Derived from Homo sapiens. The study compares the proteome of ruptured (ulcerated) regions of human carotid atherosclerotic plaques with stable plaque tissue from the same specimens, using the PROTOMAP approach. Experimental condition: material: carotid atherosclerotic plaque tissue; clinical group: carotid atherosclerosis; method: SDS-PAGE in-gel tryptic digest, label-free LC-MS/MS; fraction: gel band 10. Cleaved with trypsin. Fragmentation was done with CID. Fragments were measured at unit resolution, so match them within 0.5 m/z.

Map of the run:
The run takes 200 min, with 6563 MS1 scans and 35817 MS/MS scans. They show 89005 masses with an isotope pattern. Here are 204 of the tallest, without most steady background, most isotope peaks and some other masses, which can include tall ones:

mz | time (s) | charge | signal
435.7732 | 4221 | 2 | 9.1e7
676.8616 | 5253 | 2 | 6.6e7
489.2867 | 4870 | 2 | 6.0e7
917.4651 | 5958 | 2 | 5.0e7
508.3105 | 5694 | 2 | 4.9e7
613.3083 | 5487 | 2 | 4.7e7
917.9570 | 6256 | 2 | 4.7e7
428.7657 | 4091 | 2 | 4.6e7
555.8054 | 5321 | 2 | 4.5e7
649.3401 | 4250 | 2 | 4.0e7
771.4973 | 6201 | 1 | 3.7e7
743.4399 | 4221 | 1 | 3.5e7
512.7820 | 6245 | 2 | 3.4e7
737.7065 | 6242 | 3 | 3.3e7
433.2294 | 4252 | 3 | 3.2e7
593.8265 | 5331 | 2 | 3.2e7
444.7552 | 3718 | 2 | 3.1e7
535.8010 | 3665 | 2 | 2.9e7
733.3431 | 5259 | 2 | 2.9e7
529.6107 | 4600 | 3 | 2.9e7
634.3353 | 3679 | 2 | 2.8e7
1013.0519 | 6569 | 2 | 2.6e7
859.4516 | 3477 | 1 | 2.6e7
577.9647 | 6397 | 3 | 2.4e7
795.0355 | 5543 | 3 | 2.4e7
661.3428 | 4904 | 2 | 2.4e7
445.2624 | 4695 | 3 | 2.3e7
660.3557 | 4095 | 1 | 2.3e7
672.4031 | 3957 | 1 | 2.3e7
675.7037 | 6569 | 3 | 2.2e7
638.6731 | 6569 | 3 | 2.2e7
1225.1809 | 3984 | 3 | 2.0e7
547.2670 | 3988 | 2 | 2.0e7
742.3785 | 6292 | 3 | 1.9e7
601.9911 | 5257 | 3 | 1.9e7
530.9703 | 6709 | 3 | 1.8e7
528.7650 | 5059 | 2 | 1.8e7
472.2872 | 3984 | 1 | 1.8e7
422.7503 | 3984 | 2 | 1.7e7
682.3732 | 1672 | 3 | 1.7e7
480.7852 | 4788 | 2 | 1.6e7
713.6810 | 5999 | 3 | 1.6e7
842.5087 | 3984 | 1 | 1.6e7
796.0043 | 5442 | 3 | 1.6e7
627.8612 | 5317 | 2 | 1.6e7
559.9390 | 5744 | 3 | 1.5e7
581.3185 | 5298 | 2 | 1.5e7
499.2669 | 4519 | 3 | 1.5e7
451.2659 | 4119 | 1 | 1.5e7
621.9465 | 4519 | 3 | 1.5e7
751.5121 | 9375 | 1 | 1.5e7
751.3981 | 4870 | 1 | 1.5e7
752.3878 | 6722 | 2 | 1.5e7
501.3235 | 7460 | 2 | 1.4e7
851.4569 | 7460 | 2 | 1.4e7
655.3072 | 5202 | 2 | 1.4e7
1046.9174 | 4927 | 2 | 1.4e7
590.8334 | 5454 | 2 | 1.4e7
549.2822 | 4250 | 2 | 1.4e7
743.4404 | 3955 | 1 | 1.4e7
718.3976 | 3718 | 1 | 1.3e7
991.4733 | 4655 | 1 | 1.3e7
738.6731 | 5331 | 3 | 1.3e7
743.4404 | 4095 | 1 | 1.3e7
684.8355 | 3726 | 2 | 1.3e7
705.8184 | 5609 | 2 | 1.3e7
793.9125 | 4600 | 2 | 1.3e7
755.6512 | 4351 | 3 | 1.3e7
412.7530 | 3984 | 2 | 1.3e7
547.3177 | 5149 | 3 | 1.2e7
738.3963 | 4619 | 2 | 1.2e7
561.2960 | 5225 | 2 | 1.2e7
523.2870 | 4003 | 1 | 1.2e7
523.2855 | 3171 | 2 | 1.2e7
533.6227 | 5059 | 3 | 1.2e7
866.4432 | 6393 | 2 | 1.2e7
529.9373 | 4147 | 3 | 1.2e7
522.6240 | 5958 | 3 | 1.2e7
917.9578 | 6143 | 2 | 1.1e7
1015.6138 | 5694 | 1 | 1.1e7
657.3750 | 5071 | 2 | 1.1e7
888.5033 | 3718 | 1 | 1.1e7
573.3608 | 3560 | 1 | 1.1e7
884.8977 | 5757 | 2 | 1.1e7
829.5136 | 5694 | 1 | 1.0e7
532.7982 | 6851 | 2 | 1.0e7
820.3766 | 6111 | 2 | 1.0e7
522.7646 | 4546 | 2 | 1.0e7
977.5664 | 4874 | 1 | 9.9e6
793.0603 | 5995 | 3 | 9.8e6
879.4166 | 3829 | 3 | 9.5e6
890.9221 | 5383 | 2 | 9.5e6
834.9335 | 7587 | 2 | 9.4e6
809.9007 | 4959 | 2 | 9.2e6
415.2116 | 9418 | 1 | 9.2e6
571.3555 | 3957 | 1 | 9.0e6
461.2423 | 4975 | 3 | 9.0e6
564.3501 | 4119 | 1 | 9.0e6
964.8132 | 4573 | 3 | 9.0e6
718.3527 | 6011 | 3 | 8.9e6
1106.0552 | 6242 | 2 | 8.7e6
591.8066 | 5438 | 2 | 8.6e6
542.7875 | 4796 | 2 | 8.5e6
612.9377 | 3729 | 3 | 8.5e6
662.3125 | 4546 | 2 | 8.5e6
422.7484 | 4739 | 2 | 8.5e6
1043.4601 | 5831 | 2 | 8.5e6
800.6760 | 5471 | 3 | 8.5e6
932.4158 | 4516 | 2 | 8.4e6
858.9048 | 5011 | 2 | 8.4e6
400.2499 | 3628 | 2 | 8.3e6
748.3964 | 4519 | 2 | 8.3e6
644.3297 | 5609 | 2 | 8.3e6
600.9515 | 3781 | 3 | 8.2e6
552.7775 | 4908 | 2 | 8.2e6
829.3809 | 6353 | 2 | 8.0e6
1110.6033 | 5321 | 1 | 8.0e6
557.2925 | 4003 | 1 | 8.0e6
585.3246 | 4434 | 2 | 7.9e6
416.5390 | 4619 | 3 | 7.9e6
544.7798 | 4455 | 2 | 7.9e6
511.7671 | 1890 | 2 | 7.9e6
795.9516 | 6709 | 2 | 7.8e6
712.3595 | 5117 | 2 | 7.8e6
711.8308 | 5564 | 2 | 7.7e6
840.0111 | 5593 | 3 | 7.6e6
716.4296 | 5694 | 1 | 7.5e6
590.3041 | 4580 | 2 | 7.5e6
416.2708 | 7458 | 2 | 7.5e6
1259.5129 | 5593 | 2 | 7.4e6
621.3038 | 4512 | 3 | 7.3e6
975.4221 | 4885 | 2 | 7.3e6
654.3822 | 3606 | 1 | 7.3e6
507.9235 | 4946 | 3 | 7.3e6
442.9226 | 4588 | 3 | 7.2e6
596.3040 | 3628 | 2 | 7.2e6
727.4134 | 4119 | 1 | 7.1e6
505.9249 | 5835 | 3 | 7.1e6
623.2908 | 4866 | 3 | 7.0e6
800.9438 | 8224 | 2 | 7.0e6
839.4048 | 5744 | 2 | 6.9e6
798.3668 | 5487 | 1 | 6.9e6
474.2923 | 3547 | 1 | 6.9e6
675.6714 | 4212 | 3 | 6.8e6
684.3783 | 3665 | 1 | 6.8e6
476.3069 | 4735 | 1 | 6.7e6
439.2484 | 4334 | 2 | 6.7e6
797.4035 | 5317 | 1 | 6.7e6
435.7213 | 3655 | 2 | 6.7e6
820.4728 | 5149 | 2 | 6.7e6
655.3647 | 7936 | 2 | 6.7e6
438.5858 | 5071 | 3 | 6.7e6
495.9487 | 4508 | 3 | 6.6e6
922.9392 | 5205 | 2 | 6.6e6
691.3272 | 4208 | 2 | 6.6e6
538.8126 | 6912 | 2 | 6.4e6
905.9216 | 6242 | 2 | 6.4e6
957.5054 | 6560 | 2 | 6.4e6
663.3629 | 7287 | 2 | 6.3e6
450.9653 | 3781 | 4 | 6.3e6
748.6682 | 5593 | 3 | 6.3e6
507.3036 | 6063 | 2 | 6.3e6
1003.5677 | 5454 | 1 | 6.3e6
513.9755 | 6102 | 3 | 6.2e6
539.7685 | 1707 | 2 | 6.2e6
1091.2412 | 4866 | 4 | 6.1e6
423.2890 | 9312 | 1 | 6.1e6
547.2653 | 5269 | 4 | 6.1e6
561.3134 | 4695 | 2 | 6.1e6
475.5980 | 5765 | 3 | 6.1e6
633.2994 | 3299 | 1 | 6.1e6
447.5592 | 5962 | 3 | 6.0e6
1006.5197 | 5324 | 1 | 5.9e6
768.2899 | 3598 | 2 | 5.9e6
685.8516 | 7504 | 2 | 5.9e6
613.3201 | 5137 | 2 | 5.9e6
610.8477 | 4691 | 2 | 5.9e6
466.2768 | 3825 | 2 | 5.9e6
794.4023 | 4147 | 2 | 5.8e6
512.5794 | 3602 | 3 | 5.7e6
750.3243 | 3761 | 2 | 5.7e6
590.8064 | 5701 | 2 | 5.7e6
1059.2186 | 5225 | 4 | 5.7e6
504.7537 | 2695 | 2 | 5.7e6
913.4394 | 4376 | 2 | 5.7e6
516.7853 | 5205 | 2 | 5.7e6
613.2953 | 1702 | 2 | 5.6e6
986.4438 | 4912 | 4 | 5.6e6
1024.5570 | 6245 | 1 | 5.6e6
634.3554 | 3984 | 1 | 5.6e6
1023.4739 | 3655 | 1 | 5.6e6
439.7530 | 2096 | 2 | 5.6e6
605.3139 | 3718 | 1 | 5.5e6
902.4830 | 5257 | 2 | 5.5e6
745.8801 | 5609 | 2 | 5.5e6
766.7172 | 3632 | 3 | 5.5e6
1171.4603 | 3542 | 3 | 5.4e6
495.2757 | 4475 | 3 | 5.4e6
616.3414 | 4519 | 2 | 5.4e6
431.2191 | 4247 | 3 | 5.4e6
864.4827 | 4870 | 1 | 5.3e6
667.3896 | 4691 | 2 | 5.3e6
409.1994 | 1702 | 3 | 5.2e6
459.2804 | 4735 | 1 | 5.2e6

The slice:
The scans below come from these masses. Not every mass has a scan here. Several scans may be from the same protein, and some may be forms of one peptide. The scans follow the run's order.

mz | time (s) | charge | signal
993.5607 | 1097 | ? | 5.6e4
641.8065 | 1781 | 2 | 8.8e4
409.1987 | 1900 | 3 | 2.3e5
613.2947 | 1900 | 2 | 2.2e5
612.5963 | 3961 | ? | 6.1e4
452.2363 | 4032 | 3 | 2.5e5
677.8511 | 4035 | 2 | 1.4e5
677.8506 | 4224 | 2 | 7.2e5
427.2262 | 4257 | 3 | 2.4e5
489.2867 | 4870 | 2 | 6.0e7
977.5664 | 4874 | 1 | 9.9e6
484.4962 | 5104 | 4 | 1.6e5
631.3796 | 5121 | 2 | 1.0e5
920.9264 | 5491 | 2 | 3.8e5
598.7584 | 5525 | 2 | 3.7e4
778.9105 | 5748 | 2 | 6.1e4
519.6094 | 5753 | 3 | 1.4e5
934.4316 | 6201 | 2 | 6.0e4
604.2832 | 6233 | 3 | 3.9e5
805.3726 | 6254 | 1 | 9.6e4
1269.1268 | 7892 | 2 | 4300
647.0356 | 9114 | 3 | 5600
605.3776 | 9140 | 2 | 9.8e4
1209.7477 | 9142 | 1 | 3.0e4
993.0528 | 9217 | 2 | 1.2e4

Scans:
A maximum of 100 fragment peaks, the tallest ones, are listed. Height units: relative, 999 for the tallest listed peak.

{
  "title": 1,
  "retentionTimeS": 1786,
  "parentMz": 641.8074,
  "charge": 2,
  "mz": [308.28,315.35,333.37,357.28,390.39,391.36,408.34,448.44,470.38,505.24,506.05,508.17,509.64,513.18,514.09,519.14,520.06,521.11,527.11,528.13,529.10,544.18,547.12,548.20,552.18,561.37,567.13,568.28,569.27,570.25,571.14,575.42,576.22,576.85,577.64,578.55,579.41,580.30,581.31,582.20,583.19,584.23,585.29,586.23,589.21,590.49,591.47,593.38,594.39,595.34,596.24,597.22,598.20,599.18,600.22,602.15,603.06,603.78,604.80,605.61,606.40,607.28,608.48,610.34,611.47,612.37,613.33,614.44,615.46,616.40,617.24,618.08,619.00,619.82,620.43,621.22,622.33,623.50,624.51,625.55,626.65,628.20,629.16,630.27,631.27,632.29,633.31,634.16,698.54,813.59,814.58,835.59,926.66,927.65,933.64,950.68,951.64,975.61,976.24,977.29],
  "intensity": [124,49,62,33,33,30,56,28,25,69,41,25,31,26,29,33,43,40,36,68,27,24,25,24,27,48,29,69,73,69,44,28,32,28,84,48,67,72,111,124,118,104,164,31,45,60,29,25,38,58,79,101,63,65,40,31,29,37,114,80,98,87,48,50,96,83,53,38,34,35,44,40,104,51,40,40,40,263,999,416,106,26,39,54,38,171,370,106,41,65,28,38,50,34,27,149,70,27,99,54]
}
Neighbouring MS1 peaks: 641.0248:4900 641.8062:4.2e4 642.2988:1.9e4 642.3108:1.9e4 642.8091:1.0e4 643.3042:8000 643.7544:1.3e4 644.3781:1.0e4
Matched peaks: y4 (561.37), b3 +NNQ (357.28), b4 +I (470.38), b5 +D (585.29), b8 +HID (950.68), b5-17 (568.28), b5 iso1 (586.23), b8 iso1 (951.64)
Candidates, best first:
- NNQIDHIDE(cam)K 35%

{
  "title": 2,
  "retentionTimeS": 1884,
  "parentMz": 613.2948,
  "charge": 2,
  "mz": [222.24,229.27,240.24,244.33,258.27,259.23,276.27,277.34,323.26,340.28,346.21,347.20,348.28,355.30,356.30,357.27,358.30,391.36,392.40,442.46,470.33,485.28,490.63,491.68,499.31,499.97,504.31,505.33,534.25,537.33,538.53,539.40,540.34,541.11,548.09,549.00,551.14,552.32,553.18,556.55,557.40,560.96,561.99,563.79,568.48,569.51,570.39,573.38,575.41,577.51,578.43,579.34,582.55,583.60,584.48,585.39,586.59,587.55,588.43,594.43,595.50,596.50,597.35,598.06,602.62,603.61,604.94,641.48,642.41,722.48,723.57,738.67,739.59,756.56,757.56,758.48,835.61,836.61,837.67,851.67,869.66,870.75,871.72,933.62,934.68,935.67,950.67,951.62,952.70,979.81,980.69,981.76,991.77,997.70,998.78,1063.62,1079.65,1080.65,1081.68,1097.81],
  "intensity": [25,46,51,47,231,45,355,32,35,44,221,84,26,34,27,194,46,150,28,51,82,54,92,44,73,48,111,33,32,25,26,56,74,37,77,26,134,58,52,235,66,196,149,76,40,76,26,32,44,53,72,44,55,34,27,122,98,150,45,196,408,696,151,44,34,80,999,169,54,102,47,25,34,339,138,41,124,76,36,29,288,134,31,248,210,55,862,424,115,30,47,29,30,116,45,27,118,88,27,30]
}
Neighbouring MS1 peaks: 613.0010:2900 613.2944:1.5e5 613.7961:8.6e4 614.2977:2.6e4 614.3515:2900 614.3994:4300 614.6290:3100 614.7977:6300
Matched peaks: y2 +EK (276.27), y3 +D (391.36), y4 +I (504.31), y5 +H (641.48), y6 +D (756.56), y7 +I (869.66), y8 +Q (997.70), y9(2+) +N (556.55), b2 +NN (229.27), b3 +Q (357.27), b4 +I (470.33), b5 +D (585.39), b6 +H (722.48), b7 +I (835.61), b8 +D (950.67), b9 +E (1079.65), y2-18 (258.27), y7-18 (851.67), b3-17 (340.28), b5-17 (568.48), b8-17 (933.62), a4 (442.46), b3 iso1 (358.30), y3 iso1 (392.40), y4 iso1 (505.33), y5 iso1 (642.41), b6 iso1 (723.57), y6 iso1 (757.56), b7 iso1 (836.61), y7 iso1 (870.75), b8 iso1 (951.62), y8 iso1 (998.78), b9 iso1 (1080.65)
Candidates, best first:
- NNQIDHIDEK 99%

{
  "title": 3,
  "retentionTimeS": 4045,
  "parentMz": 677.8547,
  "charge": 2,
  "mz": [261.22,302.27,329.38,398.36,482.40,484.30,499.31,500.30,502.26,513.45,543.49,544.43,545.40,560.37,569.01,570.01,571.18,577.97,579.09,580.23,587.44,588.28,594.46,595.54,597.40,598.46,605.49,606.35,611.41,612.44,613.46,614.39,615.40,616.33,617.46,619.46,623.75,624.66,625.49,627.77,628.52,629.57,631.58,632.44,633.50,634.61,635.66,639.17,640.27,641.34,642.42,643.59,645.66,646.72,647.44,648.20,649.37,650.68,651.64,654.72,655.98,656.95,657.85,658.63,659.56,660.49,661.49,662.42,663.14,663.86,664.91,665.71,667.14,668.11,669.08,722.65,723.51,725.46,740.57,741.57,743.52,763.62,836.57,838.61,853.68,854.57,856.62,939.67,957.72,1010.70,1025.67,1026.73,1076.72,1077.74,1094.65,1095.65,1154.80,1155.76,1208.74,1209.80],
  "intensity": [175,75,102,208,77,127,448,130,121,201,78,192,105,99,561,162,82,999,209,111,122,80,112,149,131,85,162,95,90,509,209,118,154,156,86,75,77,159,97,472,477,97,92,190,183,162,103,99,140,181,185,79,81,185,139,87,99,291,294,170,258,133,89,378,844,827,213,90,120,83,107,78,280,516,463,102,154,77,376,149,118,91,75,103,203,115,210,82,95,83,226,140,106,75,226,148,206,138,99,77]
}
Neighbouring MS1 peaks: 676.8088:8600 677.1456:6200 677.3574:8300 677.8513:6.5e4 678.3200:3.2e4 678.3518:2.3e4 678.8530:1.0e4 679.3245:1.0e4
Matched peaks: y2 +NK (261.22), y3 +H (398.36), y4 +T (499.31), y5 +L (612.44), y6 +Q (740.57), y7 +L (853.68), y8 +D(cam) (1025.67), y8(2+) (513.45), y9 +E (1154.80), y9(2+) (577.97), b4 (502.26), b5 +L (615.40), b6 +Q (743.52), b7 +L (856.62), b9 +TH (1094.65), b10 +N (1208.74), y4-17 (482.40), y5-18 (594.46), y6-17 (723.51), y7-17 (836.57), b4-18 (484.30), b5-18 (597.40), b6-18 (725.46), a3 (302.27), y4 iso1 (500.30), y5 iso1 (613.46), y6 iso1 (741.57), y7 iso1 (854.57), y8 iso1 (1026.73), b9 iso1 (1095.65), y9 iso1 (1155.76), b10 iso1 (1209.80)
Candidates, best first:
- SLED(cam)LQLTHNK 90%

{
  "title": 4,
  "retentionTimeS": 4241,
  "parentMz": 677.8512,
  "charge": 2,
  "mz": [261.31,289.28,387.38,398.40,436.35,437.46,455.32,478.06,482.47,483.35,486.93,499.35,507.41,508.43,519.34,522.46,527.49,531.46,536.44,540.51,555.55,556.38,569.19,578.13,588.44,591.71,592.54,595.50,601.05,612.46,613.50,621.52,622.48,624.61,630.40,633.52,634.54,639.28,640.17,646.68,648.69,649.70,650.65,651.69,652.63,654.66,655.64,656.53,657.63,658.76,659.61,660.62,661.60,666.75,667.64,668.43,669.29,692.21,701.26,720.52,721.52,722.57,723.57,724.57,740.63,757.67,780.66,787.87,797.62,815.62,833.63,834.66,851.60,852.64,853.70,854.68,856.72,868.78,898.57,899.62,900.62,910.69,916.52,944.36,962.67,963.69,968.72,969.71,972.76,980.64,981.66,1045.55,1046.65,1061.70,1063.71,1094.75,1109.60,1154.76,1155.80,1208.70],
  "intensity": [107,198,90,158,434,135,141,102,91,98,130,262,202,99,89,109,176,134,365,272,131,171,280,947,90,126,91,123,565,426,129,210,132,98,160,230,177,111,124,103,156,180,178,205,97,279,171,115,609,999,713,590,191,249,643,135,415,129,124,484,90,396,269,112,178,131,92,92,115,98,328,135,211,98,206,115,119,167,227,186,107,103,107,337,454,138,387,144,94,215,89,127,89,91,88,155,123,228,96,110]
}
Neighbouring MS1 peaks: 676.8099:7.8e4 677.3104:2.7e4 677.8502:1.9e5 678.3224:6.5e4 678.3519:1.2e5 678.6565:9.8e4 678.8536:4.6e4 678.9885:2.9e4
Same precursor as scan 3, but 3 min later. A modification may sit on another residue here, which would move the fragments between the two sites. Shared peaks include that scan's y2, y3, y4, y5, y6, y7, y9 and y9(2+).
Matched peaks: y2 +NK (261.31), y3 +H (398.40), y4 +T (499.35), y5 +L (612.46), y6 +Q (740.63), y7 +L (853.70), y8 +D (968.72), y9 +E(cam) (1154.76), y9(2+) (578.13), b3 +SLE(cam) (387.38), b9 (1094.75), b10 +N (1208.70), parent-18(2+) (669.29), y5 iso1 (613.50), y7 iso1 (854.68), y8 iso1 (969.71), y9 iso1 (1155.80)
Candidates, best first:
- SLE(cam)DLQLTHNK 70%

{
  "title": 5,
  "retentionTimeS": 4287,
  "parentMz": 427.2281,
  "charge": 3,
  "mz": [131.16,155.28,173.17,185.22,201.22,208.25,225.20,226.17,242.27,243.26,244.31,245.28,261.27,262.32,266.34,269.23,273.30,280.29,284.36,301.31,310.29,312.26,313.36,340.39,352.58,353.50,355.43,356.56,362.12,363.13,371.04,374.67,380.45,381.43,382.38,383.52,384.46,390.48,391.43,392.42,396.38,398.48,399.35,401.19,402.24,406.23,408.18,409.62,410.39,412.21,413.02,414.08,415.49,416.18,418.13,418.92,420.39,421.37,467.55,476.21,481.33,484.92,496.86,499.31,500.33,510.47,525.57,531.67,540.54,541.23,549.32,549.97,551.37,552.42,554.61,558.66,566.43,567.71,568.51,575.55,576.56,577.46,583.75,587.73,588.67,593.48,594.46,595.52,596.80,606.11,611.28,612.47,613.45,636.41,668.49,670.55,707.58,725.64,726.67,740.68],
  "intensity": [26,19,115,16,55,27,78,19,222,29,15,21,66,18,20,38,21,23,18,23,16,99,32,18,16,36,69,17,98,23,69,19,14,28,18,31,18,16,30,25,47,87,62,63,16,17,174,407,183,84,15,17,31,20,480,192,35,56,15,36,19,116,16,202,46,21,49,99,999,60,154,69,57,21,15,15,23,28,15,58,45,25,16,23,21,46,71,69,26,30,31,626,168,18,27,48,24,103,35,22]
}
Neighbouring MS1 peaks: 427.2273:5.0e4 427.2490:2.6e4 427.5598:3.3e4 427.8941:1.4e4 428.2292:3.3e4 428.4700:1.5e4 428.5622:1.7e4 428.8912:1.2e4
Matched peaks: y2 +NK (261.27), y5 +LT(-h2o)H (594.46), y6(2+) +Q (362.12), y7(2+) +L (418.13), y9(2+) +ED (540.54), b2 +SL (201.22), a2 (173.17), y10(3+) or y3 (398.48)
Candidates, best first:
- SLEDLQLT(-h2o)HNK 35%
- S(-h2o)LEDLQLTHNK 15%
- SLE(-h2o)DLQLTHNK 5%
Positional isomers that this scan does not fully resolve.

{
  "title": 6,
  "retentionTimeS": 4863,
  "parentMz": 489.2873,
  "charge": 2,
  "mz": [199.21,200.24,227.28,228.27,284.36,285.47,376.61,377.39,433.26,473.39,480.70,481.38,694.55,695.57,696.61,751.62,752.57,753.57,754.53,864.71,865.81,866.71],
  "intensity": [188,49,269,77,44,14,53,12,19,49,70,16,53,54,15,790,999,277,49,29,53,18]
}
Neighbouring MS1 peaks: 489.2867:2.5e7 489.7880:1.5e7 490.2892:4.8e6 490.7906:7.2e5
Matched peaks: y6 (694.55), y7 +G (751.62), y7(2+) (376.61), y8 +L (864.71), b2 +IL (227.28), b3 +G (284.36), a2 (199.21)
Candidates, best first:
- ILGPLSYSK 90%

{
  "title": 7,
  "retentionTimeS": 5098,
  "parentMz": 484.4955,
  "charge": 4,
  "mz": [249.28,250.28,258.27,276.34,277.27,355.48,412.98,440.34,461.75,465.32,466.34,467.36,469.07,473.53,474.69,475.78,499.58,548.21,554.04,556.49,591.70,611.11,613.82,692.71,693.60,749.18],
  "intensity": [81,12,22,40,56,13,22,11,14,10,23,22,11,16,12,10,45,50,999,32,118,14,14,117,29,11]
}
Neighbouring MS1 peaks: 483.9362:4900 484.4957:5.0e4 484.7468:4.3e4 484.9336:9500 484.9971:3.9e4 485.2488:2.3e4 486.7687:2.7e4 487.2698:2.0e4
Matched peaks: y2 +EK (276.34), y9(2+) (556.49), y14(3+) (591.70), b2 +YL (277.27), b6(2+) (412.98), y2-18 (258.27), a2 (249.28), y13(3+) or b13(3+) (554.04)
Candidates, best first:
- YLYLRN(deam)NQIDHIDEK 35%
- YLYLRNNQ(deam)IDHIDEK 30%
- YLYLRNN(deam)QIDHIDEK 20%
Positional isomers that this scan does not fully resolve.

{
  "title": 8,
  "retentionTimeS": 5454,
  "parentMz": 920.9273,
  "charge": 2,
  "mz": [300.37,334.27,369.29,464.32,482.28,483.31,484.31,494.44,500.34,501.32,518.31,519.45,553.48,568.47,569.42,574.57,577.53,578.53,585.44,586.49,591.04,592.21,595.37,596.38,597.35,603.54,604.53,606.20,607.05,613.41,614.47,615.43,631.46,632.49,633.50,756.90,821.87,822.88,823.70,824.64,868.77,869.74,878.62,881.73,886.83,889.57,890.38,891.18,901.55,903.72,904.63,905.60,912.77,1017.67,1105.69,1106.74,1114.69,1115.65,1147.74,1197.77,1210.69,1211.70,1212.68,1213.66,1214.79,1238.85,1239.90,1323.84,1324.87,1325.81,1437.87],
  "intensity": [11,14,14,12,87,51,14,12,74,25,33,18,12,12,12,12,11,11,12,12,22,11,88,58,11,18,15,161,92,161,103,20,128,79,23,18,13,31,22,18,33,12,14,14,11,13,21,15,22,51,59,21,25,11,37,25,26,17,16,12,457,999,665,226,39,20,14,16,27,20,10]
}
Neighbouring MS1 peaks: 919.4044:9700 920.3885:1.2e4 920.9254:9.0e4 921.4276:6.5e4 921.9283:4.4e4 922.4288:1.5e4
Matched peaks: y6 (901.55), y9 +PPD (1210.69), y9(2+) (606.20), b5 (518.31), b6 +L (631.46), b5-18 (500.34), b6-18 (613.41), b5-18 iso1 (501.32)
Candidates, best first:
- ISETSLPPDM(ox)YE(me)C(cam)LR 30%
- ISETSLPPD(me)M(ox)YEC(cam)LR 10%
Positional isomers that this scan does not fully resolve.

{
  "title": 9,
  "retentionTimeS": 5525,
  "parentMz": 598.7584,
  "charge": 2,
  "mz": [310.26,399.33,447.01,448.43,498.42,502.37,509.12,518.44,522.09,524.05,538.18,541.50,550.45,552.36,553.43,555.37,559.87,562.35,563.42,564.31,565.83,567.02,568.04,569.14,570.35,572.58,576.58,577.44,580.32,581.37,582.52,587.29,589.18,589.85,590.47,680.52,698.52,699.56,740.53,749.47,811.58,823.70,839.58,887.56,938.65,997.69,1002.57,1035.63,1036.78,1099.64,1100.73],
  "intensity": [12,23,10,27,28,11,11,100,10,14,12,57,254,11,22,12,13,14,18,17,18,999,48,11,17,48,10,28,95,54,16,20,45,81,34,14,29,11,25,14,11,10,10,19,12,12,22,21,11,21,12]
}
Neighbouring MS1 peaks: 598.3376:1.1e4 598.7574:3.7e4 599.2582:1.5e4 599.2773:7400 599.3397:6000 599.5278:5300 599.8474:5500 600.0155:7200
Matched peaks: y3 +C(cam)LR (448.43), y4 +E (577.44), y5 +Y (740.53), y7 +DM(ox) (1002.57), y8 +P (1099.64), y8(2+) (550.45), y8-18(2+) (541.50), parent-18(2+) (589.85), y8 iso1 (1100.73)
Candidates, best first:
- PPDM(ox)YEC(cam)LR 99%

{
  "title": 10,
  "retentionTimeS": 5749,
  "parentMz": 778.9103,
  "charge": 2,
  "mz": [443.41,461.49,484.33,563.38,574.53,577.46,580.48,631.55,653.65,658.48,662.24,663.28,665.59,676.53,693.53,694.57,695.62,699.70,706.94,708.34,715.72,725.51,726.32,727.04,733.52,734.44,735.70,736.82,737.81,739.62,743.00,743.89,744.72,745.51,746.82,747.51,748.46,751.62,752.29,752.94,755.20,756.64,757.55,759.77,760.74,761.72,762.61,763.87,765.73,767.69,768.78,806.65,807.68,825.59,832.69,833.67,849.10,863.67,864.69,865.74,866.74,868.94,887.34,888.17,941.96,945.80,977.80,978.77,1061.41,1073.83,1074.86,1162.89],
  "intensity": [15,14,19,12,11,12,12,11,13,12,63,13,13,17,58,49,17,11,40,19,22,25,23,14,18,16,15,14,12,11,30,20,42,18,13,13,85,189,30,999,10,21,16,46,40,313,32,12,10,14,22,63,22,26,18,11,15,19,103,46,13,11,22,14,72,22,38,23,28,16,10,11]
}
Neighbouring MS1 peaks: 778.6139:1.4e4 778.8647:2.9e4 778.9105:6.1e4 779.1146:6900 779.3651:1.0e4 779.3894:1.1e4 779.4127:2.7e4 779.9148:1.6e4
Matched peaks: y7 (751.62), y8 +L (864.69), y9 +I (977.80), b5 (693.53), b6 +L (806.65), b6 iso1 (807.68), y8 iso1 (865.74), y9 iso1 (978.77)
Candidates, best first:
- (cam)-SFC(cam)KILGPLSYSK 45%
- SFC(cam)K(cam)ILGPLSYSK 40%
Positional isomers that this scan does not fully resolve.

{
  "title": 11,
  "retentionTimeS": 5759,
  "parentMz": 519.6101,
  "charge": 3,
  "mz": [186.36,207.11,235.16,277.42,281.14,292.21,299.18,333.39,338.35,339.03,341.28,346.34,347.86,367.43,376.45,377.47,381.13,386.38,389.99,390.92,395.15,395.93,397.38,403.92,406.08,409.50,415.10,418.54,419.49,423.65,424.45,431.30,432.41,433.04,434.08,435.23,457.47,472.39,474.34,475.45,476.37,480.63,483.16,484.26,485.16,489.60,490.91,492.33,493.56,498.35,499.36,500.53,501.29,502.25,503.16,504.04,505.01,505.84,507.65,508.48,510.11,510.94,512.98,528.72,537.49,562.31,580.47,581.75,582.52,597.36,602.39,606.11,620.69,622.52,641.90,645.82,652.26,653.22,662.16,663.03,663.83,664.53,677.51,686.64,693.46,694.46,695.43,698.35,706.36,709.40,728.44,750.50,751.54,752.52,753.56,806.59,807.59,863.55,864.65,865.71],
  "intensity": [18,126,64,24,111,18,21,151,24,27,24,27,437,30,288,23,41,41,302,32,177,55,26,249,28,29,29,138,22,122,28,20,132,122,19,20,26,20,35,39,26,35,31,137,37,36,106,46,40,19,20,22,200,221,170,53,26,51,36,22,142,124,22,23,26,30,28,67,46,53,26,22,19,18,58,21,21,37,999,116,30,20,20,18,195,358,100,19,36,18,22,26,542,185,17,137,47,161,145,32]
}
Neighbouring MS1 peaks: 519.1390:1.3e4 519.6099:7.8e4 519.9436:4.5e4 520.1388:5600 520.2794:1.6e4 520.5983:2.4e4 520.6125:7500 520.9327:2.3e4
Relative to scan 6, the neutral mass is about 579.25 Da heavier. Recurring here: that scan's y6, y7 and y7(2+). Moved by the same mass: scan 6's b2 to 806.59 (b6 here), b3 to 863.55 (b7 here).
Matched peaks: y3 +YSK (397.38), y4 +S (484.26), y5 +L (597.36), y6 +P (694.46), y6(2+) (347.86), y7 +G (751.54), y7(2+) (376.45), y8(2+) +L (433.04), y11(2+) +C(cam)K(cam)I (662.16), y12(3+) +F (490.91), b2 +SF (235.16), b3 +C(cam) (395.15), b5 +K(cam)I (693.46), b6 +L (806.59), b6(2+) (403.92), b7 +G (863.55), b7(2+) (432.41), a2 (207.11), y4 iso1 (485.16), y6 iso1 (695.43), y7 iso1 (752.52), b6 iso1 (807.59)
Candidates, best first:
- SFC(cam)K(cam)ILGPLSYSK 85%

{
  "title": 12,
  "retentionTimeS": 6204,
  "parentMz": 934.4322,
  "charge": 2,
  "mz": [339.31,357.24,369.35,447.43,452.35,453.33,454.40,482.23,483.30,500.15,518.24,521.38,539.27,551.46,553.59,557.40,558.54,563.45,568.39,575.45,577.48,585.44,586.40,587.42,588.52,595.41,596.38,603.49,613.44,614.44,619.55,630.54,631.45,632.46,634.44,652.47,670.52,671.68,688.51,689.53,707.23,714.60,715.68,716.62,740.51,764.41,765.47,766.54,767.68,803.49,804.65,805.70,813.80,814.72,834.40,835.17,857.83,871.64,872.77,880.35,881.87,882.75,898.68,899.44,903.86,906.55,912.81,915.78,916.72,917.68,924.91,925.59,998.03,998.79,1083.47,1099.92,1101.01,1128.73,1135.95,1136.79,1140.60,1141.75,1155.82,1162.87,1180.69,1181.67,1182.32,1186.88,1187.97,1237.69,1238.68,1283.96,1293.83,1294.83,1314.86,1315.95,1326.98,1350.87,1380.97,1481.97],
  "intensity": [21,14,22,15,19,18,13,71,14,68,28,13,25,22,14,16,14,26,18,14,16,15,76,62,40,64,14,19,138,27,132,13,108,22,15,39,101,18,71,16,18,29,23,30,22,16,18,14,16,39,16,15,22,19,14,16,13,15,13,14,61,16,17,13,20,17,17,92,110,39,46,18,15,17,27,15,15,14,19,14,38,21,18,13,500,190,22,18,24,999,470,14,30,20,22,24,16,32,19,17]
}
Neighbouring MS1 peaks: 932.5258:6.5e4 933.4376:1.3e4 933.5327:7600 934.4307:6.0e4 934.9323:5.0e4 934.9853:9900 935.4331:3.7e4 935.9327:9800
Matched peaks: no assignments
Candidates, best first: unassigned

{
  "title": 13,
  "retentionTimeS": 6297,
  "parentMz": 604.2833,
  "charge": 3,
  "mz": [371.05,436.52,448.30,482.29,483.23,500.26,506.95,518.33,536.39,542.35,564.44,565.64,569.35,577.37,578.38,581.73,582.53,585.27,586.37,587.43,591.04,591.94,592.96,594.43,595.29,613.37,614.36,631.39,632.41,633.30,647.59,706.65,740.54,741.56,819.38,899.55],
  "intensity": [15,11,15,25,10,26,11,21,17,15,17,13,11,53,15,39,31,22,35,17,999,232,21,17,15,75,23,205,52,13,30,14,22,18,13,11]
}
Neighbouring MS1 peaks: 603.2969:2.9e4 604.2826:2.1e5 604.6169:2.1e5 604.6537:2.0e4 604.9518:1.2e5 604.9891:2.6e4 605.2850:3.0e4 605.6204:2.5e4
Matched peaks: y4 (577.37), y5 +Y (740.54), y9(2+) (591.04), y10(2+) +L (647.59), b5 (518.33), b6 +L (631.39), b5-18 (500.26), b6-18 (613.37), y4 iso1 (578.38), b6-18 iso1 (614.36), b6 iso1 (632.41)
Candidates, best first:
- ISETSLPPDMYEC(cam)LR 99%

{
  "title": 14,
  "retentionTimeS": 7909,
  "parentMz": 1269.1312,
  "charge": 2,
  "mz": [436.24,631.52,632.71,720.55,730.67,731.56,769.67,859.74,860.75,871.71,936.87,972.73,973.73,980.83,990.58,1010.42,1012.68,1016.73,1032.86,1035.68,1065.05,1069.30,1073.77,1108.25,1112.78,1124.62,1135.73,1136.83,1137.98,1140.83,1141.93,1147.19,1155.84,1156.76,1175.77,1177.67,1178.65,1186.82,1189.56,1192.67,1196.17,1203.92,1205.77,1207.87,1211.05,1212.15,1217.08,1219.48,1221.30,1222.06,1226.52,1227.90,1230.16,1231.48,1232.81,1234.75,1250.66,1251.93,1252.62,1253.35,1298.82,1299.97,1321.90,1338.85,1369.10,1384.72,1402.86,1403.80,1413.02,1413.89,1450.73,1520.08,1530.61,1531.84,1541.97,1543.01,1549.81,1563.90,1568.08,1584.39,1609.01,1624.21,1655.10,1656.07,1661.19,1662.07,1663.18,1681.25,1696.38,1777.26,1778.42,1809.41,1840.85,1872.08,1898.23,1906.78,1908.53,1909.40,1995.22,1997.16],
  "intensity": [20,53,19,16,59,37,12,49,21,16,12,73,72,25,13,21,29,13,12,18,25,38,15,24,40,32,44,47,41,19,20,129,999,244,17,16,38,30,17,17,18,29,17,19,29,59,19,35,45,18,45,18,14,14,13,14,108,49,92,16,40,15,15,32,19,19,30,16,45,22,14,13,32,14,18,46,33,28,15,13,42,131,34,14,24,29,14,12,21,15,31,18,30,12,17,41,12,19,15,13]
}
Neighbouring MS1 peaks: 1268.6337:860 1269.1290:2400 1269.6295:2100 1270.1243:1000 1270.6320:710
Matched peaks: y5 (631.52), y6 +V (730.67), y7 +E (859.74), y8 +L (972.73), y9 +Y (1135.73), y10 +Y (1298.82), y12 +EN(deam) (1543.01), y19(2+) (1155.84), b10 (1124.62), b12 +N(deam)Y (1402.86), b14-17 (1662.07), y5 iso1 (632.71), y7 iso1 (860.75), y10 iso1 (1299.97), b12 iso1 (1403.80), b14-17 iso1 (1663.18)
Candidates, best first:
- NIPTVNENLEN(deam)YYLEVNQLEK 45%
- NIPTVN(deam)ENLENYYLEVNQLEK 30%
- NIPTVNEN(deam)LENYYLEVNQLEK 10%
Positional isomers that this scan does not fully resolve.

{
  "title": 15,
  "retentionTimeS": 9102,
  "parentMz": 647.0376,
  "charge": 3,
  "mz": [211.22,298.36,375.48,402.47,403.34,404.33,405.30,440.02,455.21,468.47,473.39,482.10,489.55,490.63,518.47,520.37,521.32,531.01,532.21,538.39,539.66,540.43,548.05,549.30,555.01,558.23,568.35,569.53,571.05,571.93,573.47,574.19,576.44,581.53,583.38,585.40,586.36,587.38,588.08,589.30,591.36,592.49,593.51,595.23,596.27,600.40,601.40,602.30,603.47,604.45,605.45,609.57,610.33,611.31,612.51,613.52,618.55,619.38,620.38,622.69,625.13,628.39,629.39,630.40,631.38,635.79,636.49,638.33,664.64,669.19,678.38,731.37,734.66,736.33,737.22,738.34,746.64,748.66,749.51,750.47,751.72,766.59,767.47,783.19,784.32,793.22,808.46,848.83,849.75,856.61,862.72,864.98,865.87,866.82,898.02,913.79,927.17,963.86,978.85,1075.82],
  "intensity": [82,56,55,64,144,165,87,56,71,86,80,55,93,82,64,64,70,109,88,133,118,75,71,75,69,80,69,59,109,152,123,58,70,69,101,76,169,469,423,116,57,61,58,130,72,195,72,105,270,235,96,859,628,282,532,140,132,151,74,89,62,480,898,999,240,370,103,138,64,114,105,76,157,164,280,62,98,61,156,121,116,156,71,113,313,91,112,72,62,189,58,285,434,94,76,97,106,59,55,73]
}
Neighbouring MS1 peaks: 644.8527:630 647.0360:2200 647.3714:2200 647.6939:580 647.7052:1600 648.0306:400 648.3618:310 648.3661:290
Matched peaks: y3 +NNK (375.48), y5 +LD (603.47), y6 +Y (766.59), y9 +LT(-h2o)L (1075.82), y9(2+) (538.39), y10(2+) +L (595.23), y14(2+) (793.22), y17(2+) +PSG (913.79), b2 +LP (211.22), b3 +S (298.36), b5 +GL (468.47), b7 +PV (664.64), b10(2+) +SLL (489.55), b11(2+) +T(-h2o) (531.01), b12(2+) +L (587.38), b13(2+) +Y (669.19), b15(2+) +LD (783.19), y4-17 (473.39), y6-17 (749.51), y6 iso1 (767.47)
Candidates, best first:
- LPSGLPVSLLT(-h2o)LYLDNNK 85%

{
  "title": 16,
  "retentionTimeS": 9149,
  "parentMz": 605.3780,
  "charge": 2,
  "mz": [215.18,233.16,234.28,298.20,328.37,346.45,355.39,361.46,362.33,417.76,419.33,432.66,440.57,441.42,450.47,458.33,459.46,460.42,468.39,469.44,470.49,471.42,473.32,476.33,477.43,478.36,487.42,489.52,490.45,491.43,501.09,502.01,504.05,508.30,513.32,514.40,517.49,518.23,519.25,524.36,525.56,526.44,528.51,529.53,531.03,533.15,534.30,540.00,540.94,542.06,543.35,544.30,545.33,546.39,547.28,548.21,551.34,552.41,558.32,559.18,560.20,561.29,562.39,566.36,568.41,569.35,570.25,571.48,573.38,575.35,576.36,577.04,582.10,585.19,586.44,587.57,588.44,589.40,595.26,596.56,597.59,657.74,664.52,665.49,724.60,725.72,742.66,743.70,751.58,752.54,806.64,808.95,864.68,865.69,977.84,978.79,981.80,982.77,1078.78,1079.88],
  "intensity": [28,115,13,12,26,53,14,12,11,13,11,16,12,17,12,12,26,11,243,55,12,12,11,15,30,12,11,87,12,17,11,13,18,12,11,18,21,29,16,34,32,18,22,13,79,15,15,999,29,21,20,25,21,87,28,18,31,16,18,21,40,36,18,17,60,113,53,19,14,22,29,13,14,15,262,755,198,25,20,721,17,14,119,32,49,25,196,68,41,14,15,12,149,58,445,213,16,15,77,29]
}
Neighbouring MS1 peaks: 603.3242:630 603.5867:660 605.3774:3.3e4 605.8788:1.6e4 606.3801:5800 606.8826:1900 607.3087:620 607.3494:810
Compared with scan 15, the neutral mass is about 729.35 Da lighter. The peaks in common include scan 15's b5 and b7. Moved by the same mass: scan 15's y9 to 346.45 (y3 here).
Matched peaks: y2 +TL (233.16), y3 +L (346.45), y4 +L (459.46), y5 +S (546.39), y7 +PV (742.66), b5 (468.39), b7 +PV (664.52), b8 +S (751.58), b9 +L (864.68), b10 +L (977.84), y2-18 (215.18), y3-18 (328.37), y5-18 (528.51), y7-18 (724.60), parent-18(2+) (596.56), b5 iso1 (469.44), y5 iso1 (547.28), b7 iso1 (665.49), y7-18 iso1 (725.72), y7 iso1 (743.70), b8 iso1 (752.54), b9 iso1 (865.69), b10 iso1 (978.79)
Candidates, best first:
- LPSGLPVSLLTL 99%

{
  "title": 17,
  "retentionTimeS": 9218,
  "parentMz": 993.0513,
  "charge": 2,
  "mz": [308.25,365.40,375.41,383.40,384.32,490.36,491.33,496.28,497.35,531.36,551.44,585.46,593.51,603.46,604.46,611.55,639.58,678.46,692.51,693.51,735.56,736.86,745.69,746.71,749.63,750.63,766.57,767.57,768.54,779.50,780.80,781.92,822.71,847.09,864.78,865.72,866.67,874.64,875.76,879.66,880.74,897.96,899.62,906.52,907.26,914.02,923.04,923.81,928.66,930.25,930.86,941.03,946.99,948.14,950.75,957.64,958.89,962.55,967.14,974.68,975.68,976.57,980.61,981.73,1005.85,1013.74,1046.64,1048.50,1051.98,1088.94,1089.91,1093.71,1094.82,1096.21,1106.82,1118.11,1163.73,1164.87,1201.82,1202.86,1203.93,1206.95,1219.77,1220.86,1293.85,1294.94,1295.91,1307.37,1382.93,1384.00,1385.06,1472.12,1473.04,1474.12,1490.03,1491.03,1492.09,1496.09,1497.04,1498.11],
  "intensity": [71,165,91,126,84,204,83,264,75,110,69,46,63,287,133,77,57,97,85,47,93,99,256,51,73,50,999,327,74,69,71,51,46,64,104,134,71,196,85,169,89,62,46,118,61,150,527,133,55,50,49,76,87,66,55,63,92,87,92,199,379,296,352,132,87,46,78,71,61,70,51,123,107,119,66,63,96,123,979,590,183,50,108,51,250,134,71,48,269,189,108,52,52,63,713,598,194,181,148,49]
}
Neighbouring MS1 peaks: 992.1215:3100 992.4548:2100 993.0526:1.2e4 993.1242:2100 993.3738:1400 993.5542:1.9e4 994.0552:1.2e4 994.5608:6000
Compared with scan 15, the neutral mass is about 46.00 Da heavier. Shared peaks include that scan's y3, y5 and y6.
Matched peaks: y3 +NNK (375.41), y4 +D (490.36), y5 +L (603.46), y6 +Y (766.57), y7 +L (879.66), y8 +T (980.61), y9 +L (1093.71), y10 +L (1206.95), y11 +S (1293.85), y13 +PV (1490.03), y13(2+) (745.69), b4 (383.40), b5 +L (496.28), b6 +P (593.51), b7 +V (692.51), b8 +S (779.50), b10 +LL (1005.85), b11 +T (1106.82), b12 +L (1219.77), b13 +Y (1382.93), b14 +L (1496.09), y5-18 (585.46), y8-18 (962.55), b3-18 (308.25), b4-18 (365.40), b9-18 (874.64), b12-18 (1201.82), y4 iso1 (491.33), b5 iso1 (497.35), y5 iso1 (604.46), b7 iso1 (693.51), y6 iso1 (767.57), b9-18 iso1 (875.76), y7 iso1 (880.74), y8 iso1 (981.73), y9 iso1 (1094.82), b12-18 iso1 (1202.86), b12 iso1 (1220.86), y11 iso1 (1294.94), b13 iso1 (1384.00), y13 iso1 (1491.03), b14 iso1 (1497.04)
Candidates, best first:
- (fo)-LPSGLPVSLLTLYLDNNK 90%

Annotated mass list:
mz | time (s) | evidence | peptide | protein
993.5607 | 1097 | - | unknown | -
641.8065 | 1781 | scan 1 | NNQIDHIDE(cam)K (only a guess) | LUM, if the peptide is right
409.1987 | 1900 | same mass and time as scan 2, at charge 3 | NNQIDHIDEK | LUM
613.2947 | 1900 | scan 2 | NNQIDHIDEK | LUM
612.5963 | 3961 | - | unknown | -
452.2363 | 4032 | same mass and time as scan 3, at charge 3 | SLED(cam)LQLTHNK | LUM
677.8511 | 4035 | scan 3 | SLED(cam)LQLTHNK | LUM
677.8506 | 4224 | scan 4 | SLE(cam)DLQLTHNK (uncertain) | LUM, if the peptide is right
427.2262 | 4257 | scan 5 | SLEDLQLT(-h2o)HNK (only a guess) | LUM, if the peptide is right
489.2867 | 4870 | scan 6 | ILGPLSYSK | LUM
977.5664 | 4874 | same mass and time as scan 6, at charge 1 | ILGPLSYSK | LUM
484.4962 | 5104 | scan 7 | YLYLRN(deam)NQIDHIDEK (site uncertain) | LUM
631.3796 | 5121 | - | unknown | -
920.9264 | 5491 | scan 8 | ISETSLPPDM(ox)YE(me)C(cam)LR (only a guess) | LUM, if the peptide is right
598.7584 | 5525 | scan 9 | PPDM(ox)YEC(cam)LR | LUM
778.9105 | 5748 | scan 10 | (cam)-SFC(cam)KILGPLSYSK (site uncertain) | LUM
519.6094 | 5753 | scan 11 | SFC(cam)K(cam)ILGPLSYSK | LUM
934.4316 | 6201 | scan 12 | unknown | -
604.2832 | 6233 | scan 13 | ISETSLPPDMYEC(cam)LR | LUM
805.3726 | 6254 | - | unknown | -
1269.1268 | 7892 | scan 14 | NIPTVNENLEN(deam)YYLEVNQLEK (site uncertain) | LUM
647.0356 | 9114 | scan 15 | LPSGLPVSLLT(-h2o)LYLDNNK | LUM
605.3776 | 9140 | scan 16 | LPSGLPVSLLTL | LUM
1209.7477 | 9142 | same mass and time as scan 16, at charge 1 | LPSGLPVSLLTL | LUM
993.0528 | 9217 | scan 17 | (fo)-LPSGLPVSLLTLYLDNNK | LUM

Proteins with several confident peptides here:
- Scans 2, 3, 6, 7, 9, 10, 11, 13, 14, 15, 16 and 17: 10 peptides of Lumican (LUM, P51884). These scans cover residues 70-84, 138-148, 199-216, 268-288, 293-305 and 316-330 of its 338 residues. Scans 1, 4, 5 and 8 may belong here too.